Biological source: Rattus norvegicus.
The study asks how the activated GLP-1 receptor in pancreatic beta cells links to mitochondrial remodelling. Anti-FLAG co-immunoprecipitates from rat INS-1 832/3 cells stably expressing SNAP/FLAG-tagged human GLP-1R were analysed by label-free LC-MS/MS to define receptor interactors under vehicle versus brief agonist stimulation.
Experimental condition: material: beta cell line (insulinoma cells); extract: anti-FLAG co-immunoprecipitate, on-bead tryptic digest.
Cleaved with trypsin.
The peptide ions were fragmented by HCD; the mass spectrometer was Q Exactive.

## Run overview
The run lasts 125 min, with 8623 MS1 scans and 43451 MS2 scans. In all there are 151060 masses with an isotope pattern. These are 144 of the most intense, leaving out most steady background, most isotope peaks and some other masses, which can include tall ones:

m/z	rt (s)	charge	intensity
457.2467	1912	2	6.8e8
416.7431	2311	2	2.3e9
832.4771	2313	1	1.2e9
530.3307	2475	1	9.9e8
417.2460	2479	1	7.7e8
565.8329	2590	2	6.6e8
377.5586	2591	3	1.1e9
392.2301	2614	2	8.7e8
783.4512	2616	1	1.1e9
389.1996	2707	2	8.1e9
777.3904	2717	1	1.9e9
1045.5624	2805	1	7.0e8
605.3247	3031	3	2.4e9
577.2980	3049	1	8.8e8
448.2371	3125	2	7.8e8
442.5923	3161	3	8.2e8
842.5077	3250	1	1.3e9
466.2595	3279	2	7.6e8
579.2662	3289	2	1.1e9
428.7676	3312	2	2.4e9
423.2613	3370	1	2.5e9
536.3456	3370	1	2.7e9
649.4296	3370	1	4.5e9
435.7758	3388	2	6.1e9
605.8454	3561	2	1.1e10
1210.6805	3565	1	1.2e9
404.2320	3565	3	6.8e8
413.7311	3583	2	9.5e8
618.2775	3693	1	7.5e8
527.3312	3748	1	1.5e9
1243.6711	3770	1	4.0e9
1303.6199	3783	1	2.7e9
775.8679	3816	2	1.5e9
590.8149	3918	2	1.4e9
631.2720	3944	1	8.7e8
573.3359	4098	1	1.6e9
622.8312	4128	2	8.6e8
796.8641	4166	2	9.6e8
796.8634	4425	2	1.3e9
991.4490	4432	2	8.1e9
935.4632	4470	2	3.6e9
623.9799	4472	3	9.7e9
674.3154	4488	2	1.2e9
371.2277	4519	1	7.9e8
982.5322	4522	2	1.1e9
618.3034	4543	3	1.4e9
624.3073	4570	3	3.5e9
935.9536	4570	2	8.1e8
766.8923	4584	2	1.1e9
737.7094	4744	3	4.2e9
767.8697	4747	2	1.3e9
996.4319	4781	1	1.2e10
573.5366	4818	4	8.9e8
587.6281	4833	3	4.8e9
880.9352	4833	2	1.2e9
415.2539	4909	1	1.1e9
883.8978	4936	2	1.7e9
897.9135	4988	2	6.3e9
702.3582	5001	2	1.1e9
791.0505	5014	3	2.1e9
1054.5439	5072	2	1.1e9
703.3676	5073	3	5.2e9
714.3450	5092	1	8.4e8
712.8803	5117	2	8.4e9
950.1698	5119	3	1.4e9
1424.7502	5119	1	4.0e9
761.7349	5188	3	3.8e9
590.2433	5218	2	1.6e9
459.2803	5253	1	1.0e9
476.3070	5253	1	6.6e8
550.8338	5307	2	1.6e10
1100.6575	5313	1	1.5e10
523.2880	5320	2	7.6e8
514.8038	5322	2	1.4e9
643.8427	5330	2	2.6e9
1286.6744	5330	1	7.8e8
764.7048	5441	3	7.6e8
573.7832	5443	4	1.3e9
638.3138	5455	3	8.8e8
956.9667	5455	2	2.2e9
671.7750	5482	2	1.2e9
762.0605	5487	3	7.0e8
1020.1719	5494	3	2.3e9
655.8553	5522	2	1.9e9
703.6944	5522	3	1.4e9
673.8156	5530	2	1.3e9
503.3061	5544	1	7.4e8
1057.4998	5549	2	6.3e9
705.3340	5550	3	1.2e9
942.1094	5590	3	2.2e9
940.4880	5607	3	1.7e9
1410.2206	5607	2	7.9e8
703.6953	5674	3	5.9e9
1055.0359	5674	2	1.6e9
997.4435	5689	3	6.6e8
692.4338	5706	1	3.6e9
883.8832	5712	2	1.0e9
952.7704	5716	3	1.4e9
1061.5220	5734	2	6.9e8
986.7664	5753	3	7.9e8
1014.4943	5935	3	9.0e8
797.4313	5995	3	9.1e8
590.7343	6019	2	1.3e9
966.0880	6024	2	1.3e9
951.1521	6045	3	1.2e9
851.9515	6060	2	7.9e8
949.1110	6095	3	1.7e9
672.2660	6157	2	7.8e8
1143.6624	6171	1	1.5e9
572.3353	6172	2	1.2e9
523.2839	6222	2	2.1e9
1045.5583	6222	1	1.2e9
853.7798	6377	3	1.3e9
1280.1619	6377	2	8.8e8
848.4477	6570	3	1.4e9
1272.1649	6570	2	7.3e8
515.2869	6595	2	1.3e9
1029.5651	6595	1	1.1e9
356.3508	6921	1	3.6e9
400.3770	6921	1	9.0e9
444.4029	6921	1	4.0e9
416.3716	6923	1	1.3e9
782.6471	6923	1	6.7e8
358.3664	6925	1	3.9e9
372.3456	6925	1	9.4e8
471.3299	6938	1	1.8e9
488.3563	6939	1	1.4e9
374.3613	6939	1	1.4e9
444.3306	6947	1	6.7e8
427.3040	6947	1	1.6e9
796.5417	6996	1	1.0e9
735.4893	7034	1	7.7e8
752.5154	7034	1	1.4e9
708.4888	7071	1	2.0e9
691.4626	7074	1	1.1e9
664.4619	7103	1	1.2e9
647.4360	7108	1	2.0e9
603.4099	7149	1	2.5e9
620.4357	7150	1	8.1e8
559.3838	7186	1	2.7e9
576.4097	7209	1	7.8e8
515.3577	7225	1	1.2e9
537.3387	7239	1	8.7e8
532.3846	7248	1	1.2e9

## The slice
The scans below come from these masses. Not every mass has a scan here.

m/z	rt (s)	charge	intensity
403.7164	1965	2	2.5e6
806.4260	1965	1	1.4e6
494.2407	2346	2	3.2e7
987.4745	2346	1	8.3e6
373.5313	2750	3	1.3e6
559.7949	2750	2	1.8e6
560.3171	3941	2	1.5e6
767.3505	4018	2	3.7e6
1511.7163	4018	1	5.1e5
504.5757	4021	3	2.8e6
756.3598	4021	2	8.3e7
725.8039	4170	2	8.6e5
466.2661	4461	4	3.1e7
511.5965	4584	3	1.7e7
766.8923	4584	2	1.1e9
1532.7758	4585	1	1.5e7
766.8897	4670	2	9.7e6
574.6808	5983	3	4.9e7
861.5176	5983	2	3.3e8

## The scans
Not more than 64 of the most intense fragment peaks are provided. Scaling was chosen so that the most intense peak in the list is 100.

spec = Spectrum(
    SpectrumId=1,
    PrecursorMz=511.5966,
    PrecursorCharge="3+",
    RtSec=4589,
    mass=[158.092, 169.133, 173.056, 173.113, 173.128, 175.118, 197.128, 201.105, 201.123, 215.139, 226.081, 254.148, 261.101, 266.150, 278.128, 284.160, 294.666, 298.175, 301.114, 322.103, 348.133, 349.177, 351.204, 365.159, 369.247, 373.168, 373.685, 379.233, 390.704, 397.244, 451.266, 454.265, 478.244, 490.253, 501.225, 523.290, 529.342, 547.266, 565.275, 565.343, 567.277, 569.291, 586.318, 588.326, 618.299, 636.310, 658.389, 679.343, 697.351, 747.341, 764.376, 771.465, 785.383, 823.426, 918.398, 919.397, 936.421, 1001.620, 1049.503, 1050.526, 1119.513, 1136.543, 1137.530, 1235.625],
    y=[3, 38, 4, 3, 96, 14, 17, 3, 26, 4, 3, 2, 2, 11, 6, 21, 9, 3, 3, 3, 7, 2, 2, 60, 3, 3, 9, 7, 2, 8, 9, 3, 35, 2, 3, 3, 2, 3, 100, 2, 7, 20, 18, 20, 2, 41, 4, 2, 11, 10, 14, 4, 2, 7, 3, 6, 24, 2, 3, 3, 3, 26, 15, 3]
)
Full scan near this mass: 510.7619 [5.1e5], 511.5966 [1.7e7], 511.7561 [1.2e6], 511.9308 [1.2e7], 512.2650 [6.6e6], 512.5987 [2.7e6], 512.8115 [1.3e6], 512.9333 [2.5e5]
Annotation: 175.118 y1, 278.128 y2, 365.159 y3, 478.244 y4, 565.275 y5, 636.310 y6, 764.376 y7, 936.421 y9, 1049.503 y10, 1136.543 y11, 618.299 y12++, 201.123 b2, 298.175 b3, 397.244 b4, 158.092 y1-NH3, 261.101 y2-NH3, 348.133 y3-NH3, 547.266 y5-H2O, 747.341 y7-NH3, 373.685 y7-H2O++, 918.398 y9-H2O, 919.397 y9-NH3, 1119.513 y11-NH3, 379.233 b4-H2O, 173.128 a2, 369.247 a4, 169.133 int. PV-CO, 173.056 int. GD, 197.128 int. PV, 266.150 int. PVS-H2O, 284.160 int. PVS, 301.114 int. GDQ, 454.265 int. PVSLG, 569.291 int. PVSLGD
Call: SLPVSLGDQASISCR [99%]

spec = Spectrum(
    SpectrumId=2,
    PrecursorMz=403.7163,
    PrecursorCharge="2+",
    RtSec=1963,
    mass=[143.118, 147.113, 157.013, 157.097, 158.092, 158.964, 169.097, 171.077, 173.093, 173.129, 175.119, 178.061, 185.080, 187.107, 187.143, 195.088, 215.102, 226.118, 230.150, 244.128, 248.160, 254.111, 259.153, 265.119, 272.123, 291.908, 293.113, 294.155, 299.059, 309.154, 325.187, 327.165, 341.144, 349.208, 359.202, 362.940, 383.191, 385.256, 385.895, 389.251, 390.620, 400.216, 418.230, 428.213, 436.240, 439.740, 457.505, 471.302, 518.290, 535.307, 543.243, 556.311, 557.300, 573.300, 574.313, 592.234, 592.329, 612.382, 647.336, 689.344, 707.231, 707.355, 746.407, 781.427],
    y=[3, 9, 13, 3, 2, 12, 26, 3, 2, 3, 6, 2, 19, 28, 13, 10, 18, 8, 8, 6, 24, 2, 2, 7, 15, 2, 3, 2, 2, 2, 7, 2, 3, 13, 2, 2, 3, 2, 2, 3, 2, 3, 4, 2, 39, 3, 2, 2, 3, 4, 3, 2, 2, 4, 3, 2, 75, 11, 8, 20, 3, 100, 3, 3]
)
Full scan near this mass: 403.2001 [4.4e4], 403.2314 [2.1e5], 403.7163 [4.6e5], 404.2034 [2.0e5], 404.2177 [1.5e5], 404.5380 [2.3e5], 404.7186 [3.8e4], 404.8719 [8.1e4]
Annotation: 147.113 y1, 248.160 y2, 349.208 y3, 436.240 y4, 535.307 y5, 592.329 y6, 707.355 y7, 215.102 b2, 272.123 b3, 230.150 y2-H2O, 418.230 y4-H2O, 259.153 y5-H2O++, 574.313 y6-H2O, 689.344 y7-H2O, 254.111 b3-H2O, 187.107 a2, 244.128 a3, 157.097 int. GV
Call: VDGVSTTK [99%]
Probably co-isolated: YEATVEENKK, charge 3, m/z 404.20; its peaks: 293.113 b2, 389.251 y3, 518.290 y4, 647.336 y5, 746.407 y6

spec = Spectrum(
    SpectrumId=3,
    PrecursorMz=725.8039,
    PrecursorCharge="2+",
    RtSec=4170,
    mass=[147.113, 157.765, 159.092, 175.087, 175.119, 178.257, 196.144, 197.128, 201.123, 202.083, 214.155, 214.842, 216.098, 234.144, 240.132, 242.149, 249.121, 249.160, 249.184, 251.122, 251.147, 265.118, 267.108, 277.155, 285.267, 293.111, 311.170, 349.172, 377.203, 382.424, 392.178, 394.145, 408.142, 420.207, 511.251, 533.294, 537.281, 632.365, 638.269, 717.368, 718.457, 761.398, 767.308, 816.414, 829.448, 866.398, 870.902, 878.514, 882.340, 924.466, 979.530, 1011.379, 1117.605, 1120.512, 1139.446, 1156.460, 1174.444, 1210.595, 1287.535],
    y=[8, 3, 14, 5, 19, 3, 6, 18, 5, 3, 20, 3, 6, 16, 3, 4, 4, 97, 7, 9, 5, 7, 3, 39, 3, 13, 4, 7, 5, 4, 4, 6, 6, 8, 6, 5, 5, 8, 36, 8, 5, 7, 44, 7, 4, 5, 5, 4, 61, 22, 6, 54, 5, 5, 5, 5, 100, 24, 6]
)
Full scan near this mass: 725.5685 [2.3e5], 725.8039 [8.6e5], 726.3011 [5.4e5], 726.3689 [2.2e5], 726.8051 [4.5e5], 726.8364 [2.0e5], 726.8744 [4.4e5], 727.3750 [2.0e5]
Annotation: 175.119 y1, 638.269 y5, 767.308 y6, 882.340 y7, 1011.379 y8, 1174.444 y9, 1287.535 y10, 277.155 b2, 249.160 a2, 265.118 int. YE-CO, 293.111 int. YE, 408.142 int. YED, 159.092 imm W
Call: YLYEDEGCW[+15.9949]TR [70%]

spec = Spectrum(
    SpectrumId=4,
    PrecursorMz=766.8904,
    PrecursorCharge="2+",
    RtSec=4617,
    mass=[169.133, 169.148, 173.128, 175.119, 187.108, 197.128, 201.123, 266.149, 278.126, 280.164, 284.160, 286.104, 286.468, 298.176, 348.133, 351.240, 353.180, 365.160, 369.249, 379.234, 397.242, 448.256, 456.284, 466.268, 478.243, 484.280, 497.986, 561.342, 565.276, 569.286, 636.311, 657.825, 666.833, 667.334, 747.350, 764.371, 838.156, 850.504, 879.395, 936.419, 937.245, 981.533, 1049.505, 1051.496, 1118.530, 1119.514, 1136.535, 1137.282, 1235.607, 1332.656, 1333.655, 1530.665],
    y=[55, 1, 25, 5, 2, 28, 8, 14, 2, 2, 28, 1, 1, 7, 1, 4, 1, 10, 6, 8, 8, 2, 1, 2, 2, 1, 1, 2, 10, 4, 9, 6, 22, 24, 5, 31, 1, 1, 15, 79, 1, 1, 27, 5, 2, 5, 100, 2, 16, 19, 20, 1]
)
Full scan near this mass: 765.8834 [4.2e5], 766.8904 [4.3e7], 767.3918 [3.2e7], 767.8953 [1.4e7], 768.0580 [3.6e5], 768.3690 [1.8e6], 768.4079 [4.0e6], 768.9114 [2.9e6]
Same neutral mass as scan 1, in a different charge state and at about the same time. The peaks in common include that scan's y3, y4, y5, y6, y7, y9, y10 and y11.
Annotation: 175.119 y1, 278.126 y2, 365.160 y3, 478.243 y4, 565.276 y5, 636.311 y6, 764.371 y7, 879.395 y8, 936.419 y9, 1049.505 y10, 1136.535 y11, 1235.607 y12, 1332.656 y13, 666.833 y13++, 201.123 b2, 298.176 b3, 397.242 b4, 484.280 b5, 348.133 y3-NH3, 747.350 y7-NH3, 1118.530 y11-H2O, 1119.514 y11-NH3, 657.825 y13-H2O++, 280.164 b3-H2O, 379.234 b4-H2O, 466.268 b5-H2O, 173.128 a2, 369.249 a4, 456.284 a5, 169.133 int. PV-CO, 187.108 int. VS, 197.128 int. PV, 266.149 int. PVS-H2O, 284.160 int. PVS, 667.334 y13++ iso1, 1333.655 y13 iso1
Call: SLPVSLGDQASISCR [99%]

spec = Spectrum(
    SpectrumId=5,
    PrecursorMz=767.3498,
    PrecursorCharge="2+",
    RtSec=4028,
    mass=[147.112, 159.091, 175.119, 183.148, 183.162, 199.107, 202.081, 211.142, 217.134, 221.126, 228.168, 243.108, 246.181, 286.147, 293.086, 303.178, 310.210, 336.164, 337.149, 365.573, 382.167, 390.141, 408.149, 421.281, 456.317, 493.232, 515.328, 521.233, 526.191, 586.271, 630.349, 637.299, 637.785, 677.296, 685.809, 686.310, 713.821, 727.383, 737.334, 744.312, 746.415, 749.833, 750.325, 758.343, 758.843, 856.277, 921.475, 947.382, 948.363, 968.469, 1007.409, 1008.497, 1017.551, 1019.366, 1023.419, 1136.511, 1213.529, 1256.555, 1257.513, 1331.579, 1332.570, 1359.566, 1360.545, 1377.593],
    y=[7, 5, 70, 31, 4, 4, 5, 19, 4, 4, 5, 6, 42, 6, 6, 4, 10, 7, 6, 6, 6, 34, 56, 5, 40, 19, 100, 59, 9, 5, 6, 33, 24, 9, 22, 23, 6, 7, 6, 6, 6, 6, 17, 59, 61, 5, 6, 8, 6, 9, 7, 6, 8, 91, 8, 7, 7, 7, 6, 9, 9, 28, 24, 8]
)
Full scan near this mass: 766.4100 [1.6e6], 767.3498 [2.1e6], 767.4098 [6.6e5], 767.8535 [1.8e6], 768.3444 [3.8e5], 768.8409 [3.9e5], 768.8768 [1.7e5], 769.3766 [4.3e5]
Annotation: 175.119 y1, 303.178 y2, 515.328 y4, 630.349 y5, 921.475 y7, 1008.497 y8, 637.299 y11++, 685.809 y12++, 526.191 b5, 1019.366 b9, 1359.566 b12, 286.147 y2-NH3, 1256.555 y11-NH3, 677.296 y12-NH3++, 1213.529 b11-H2O, 1331.579 a12, 758.343 p-H2O++, 758.843 p-NH3++, 686.310 y12++ iso1
Call: YPGGESYQDLVQR, carrying a sodium ion in place of a proton (+21.982 Da) at an undetermined site [90%]

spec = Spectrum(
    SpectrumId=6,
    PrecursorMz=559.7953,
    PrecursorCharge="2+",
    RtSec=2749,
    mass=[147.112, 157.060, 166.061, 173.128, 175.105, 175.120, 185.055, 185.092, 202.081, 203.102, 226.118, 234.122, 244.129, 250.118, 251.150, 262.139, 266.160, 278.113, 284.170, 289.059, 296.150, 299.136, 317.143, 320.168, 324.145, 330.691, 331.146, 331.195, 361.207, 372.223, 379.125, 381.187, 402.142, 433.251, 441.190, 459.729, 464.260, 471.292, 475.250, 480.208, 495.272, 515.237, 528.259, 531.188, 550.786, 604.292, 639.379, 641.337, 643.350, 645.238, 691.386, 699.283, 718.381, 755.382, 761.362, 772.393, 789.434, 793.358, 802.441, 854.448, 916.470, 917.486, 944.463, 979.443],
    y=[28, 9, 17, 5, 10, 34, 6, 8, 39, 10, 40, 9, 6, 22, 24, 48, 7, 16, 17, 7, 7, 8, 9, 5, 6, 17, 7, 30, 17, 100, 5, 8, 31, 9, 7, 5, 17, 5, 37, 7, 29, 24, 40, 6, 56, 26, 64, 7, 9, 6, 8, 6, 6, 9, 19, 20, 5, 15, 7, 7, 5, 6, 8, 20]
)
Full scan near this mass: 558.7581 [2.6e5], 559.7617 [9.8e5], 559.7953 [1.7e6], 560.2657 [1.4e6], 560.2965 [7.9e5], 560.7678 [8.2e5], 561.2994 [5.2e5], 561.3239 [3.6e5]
Annotation: 147.112 y1, 372.223 y3, 471.292 y4, 639.379 y6, 802.441 y7, 203.102 b2, 317.143 b3, 480.208 b4, 185.092 b2-H2O, 299.136 b3-H2O, 175.105 a2, 550.786 p-H2O++
Call: TTNYPAVPQK [98%]

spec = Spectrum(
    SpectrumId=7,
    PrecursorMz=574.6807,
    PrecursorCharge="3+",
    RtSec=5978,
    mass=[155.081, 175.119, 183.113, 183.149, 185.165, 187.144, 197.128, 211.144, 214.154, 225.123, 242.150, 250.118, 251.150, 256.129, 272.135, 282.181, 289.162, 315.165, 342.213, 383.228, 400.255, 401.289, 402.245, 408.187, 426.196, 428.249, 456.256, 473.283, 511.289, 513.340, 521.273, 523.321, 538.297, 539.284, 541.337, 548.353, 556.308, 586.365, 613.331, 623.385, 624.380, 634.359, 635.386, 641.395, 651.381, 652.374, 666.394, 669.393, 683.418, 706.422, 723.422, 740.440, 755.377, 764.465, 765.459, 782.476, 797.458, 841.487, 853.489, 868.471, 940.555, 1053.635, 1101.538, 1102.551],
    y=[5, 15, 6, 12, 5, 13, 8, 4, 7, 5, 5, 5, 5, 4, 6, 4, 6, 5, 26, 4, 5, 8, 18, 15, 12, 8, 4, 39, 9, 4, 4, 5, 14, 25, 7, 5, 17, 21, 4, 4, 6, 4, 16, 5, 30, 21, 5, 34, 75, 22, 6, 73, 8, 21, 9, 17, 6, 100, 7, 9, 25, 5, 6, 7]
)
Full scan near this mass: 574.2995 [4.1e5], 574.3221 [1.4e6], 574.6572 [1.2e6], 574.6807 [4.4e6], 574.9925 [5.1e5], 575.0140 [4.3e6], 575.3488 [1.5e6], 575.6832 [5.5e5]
Annotation: 175.119 y1, 289.162 y2, 402.245 y3, 473.283 y4, 586.365 y5, 683.418 y6, 342.213 y6++, 740.440 y7, 841.487 y8, 940.555 y9, 1053.635 y10, 242.150 b2, 556.308 b6, 669.393 b7, 782.476 b8, 272.135 y2-NH3, 456.256 y4-NH3, 666.394 y6-NH3, 225.123 b2-NH3, 426.196 b5-NH3, 538.297 b6-H2O, 539.284 b6-NH3, 651.381 b7-H2O, 764.465 b8-H2O, 214.154 a2, 641.395 a7, 155.081 int. GP, 183.149 int. PL-CO, 211.144 int. PL, 256.129 int. TGP, 282.181 int. PLA, 315.165 int. LGSG
Call: QLGSGLLLVTGPLALNR [99%]
Probably co-isolated: NYIHLNLFASFILR, charge 3, m/z 574.32; its peaks: 401.289 y3, 548.353 y4, 635.386 y5, 706.422 y6, 755.377 b6, 853.489 y7, 868.471 b7

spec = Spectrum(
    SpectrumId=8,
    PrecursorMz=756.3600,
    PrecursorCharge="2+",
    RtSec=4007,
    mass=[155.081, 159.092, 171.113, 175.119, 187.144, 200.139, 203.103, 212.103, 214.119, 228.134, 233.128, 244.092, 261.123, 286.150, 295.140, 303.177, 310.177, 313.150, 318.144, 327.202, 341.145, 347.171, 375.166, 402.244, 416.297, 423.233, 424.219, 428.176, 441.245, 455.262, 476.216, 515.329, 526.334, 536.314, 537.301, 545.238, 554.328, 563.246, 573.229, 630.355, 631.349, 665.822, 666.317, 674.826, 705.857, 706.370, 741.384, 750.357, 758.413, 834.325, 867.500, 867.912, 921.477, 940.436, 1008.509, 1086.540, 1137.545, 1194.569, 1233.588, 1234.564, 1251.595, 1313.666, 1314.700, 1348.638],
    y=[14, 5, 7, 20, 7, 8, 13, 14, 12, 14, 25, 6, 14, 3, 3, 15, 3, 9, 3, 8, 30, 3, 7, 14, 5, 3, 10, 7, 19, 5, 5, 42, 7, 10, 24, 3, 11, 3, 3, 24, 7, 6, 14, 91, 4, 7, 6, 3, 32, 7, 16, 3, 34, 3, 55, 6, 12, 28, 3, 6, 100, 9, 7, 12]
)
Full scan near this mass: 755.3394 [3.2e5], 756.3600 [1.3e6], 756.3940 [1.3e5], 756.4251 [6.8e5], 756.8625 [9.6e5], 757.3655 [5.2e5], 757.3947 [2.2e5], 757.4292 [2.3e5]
Relative to scan 5, this peptide measures about 21.98 Da lighter. Recurring here: that scan's y1, y2, y4, y5, y7 and y8. Moved by the same mass, divided by the ion's charge: scan 5's y12++ to 674.826.
Annotation: 175.119 y1, 303.177 y2, 402.244 y3, 515.329 y4, 630.355 y5, 758.413 y6, 921.477 y7, 1008.509 y8, 1137.545 y9, 1194.569 y10, 1251.595 y11, 1348.638 y12, 674.826 y12++, 261.123 b2, 318.144 b3, 375.166 b4, 286.150 y2-NH3, 741.384 y6-NH3, 1233.588 y11-H2O, 1234.564 y11-NH3, 665.822 y12-H2O++, 666.317 y12-NH3++, 573.229 b6-H2O, 233.128 a2, 347.171 a4, 155.081 int. PG, 200.139 int. VQ-CO, 212.103 int. PGG, 228.134 int. VQ, 244.092 int. QD, 341.145 int. PGGE, 428.176 int. PGGES
Call: YPGGESYQDLVQR [99%]

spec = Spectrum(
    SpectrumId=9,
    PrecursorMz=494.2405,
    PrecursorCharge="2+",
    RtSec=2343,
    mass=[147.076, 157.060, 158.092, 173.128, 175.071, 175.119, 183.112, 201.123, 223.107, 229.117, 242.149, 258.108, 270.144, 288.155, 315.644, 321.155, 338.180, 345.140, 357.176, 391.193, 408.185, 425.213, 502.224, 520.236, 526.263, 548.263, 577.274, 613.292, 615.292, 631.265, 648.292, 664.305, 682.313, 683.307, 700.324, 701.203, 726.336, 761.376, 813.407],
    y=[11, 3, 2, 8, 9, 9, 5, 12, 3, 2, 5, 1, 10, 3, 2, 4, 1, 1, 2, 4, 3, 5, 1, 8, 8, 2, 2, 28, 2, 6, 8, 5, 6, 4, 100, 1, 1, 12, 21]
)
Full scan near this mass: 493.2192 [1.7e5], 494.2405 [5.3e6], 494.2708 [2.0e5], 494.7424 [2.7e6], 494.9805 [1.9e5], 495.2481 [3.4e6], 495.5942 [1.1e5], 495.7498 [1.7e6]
Annotation: 175.119 y1, 338.180 y2, 425.213 y3, 526.263 y4, 613.292 y5, 700.324 y6, 813.407 y7, 175.071 b2, 288.155 b3, 158.092 y1-NH3, 321.155 y2-NH3, 408.185 y3-NH3, 682.313 y6-H2O, 157.060 b2-H2O, 270.144 b3-H2O, 357.176 b4-H2O, 147.076 a2, 173.128 int. SI-CO, 183.112 int. SI-H2O, 201.123 int. SI
Call: SSISSTSYR [99%]

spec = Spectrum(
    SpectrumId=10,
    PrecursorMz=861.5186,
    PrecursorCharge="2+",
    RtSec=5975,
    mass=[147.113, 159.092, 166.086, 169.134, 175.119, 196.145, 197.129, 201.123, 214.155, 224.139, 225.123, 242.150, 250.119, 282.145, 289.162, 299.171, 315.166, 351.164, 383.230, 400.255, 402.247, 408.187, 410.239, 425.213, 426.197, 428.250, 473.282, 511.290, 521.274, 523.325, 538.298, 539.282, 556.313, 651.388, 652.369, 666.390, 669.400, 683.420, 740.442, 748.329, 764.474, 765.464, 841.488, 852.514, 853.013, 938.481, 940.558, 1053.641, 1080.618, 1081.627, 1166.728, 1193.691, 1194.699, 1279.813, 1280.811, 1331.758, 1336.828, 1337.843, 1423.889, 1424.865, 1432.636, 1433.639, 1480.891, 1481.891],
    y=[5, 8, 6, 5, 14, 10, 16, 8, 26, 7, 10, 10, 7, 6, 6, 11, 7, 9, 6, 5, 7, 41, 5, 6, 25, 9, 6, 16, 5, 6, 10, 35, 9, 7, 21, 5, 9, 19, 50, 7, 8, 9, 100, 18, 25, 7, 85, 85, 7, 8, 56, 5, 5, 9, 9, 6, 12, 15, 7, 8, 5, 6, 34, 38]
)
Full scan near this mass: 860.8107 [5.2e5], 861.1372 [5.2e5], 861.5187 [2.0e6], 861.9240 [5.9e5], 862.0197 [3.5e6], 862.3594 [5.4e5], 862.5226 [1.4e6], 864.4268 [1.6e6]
Same neutral mass as scan 7, in a different charge state and at about the same time. Shared peaks include scan 7's y2, y3, y4, y6, y7, y8, y9 and y10.
Annotation: 175.119 y1, 289.162 y2, 402.247 y3, 473.282 y4, 683.420 y6, 740.442 y7, 841.488 y8, 940.558 y9, 1053.641 y10, 1166.728 y11, 1279.813 y12, 1336.828 y13, 1480.891 y15, 242.150 b2, 299.171 b3, 556.313 b6, 669.400 b7, 666.390 y6-NH3, 224.139 b2-H2O, 225.123 b2-NH3, 282.145 b3-NH3, 425.213 b5-H2O, 426.197 b5-NH3, 538.298 b6-H2O, 539.282 b6-NH3, 651.388 b7-H2O, 652.369 b7-NH3, 764.474 b8-H2O, 214.155 a2, 852.514 p-H2O++, 853.013 p-NH3++, 201.123 int. VT, 315.166 int. LGSG, 1280.811 y12 iso1, 1481.891 y15 iso1
Call: QLGSGLLLVTGPLALNR [99%]

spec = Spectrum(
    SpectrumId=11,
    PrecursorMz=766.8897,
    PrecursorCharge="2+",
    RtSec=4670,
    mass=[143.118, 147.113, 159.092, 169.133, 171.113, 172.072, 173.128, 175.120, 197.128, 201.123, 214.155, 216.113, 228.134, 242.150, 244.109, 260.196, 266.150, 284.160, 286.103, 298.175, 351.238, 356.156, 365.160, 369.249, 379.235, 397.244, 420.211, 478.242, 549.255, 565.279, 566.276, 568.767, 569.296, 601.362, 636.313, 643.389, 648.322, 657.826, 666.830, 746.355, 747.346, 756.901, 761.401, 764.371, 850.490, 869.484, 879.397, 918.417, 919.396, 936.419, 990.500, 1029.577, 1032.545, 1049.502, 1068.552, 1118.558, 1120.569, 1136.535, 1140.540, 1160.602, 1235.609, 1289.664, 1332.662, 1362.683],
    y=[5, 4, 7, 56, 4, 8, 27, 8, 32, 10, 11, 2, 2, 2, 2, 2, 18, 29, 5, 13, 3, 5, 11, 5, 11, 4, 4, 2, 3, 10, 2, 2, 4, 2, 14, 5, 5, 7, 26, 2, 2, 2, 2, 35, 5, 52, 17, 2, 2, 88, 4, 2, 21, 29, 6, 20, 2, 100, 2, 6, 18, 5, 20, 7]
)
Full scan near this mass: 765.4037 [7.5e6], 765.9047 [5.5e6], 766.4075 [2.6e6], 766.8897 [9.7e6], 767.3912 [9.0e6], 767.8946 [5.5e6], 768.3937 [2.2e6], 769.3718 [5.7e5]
The same precursor as scan 4. Shared peaks include scan 4's y7, y8, y9, y10, y11, y12, y13 and y13++.
Annotation: 175.120 y1, 365.160 y3, 478.242 y4, 565.279 y5, 636.313 y6, 764.371 y7, 879.397 y8, 936.419 y9, 1049.502 y10, 1136.535 y11, 568.767 y11++, 1235.609 y12, 1332.662 y13, 666.830 y13++, 201.123 b2, 298.175 b3, 397.244 b4, 746.355 y7-H2O, 747.346 y7-NH3, 918.417 y9-H2O, 919.396 y9-NH3, 657.826 y13-H2O++, 379.235 b4-H2O, 173.128 a2, 369.249 a4, 143.118 int. LG-CO, 169.133 int. PV-CO, 171.113 int. LG, 197.128 int. PV, 266.150 int. PVS-H2O, 284.160 int. PVS, 569.296 int. PVSLGD
Call: SLPVSLGDQASISCR [99%]

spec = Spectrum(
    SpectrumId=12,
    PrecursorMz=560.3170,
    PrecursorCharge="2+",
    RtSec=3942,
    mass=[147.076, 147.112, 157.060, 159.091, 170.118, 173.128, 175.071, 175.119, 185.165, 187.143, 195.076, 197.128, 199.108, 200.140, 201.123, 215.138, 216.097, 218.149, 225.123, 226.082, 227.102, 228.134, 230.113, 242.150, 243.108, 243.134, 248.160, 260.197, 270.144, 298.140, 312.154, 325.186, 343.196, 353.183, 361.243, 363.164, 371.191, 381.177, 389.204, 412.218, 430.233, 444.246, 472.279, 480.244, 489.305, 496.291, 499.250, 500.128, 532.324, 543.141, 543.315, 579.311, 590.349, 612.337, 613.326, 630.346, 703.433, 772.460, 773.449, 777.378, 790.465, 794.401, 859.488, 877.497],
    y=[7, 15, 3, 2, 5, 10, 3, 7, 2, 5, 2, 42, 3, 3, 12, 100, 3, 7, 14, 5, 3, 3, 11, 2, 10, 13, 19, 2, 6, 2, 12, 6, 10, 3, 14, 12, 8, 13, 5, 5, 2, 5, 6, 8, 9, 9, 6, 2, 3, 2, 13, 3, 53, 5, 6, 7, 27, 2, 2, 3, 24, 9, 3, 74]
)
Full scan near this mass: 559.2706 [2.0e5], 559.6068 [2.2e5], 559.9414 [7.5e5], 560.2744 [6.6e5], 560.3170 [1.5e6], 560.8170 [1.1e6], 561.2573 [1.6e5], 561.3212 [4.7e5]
Annotation: 147.112 y1, 248.160 y2, 361.243 y3, 489.305 y4, 590.349 y5, 703.433 y6, 790.465 y7, 877.497 y8, 243.134 b2, 472.279 y4-NH3, 772.460 y7-H2O, 859.488 y8-H2O, 225.123 b2-H2O, 312.154 b3-H2O, 215.138 a2, 147.076 int. SS-CO, 157.060 int. SS-H2O, 173.128 int. IS-CO, 175.071 int. SS, 201.123 int. IS, 230.113 int. TQ, 242.150 int. QL, 325.186 int. LTQ-H2O, 343.196 int. LTQ, 389.204 int. SSLT, 444.246 int. TQLT
Call: EISSLTQLTK [99%]

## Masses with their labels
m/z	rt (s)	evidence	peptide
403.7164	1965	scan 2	VDGVSTTK
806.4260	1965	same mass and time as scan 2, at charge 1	VDGVSTTK
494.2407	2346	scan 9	SSISSTSYR
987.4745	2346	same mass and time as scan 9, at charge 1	SSISSTSYR
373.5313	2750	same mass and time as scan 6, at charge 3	TTNYPAVPQK
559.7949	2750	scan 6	TTNYPAVPQK
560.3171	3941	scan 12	EISSLTQLTK
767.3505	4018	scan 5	YPGGESYQDLVQR with a sodium ion in place of a proton (+21.982 Da); the site is not settled
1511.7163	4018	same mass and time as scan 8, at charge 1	YPGGESYQDLVQR
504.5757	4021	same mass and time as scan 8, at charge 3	YPGGESYQDLVQR
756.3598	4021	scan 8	YPGGESYQDLVQR
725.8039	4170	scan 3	YLYEDEGCW[+15.9949]TR (uncertain)
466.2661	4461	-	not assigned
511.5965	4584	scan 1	SLPVSLGDQASISCR
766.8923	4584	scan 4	SLPVSLGDQASISCR
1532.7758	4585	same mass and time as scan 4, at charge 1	SLPVSLGDQASISCR
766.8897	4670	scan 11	SLPVSLGDQASISCR
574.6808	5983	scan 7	QLGSGLLLVTGPLALNR
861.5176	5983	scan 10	QLGSGLLLVTGPLALNR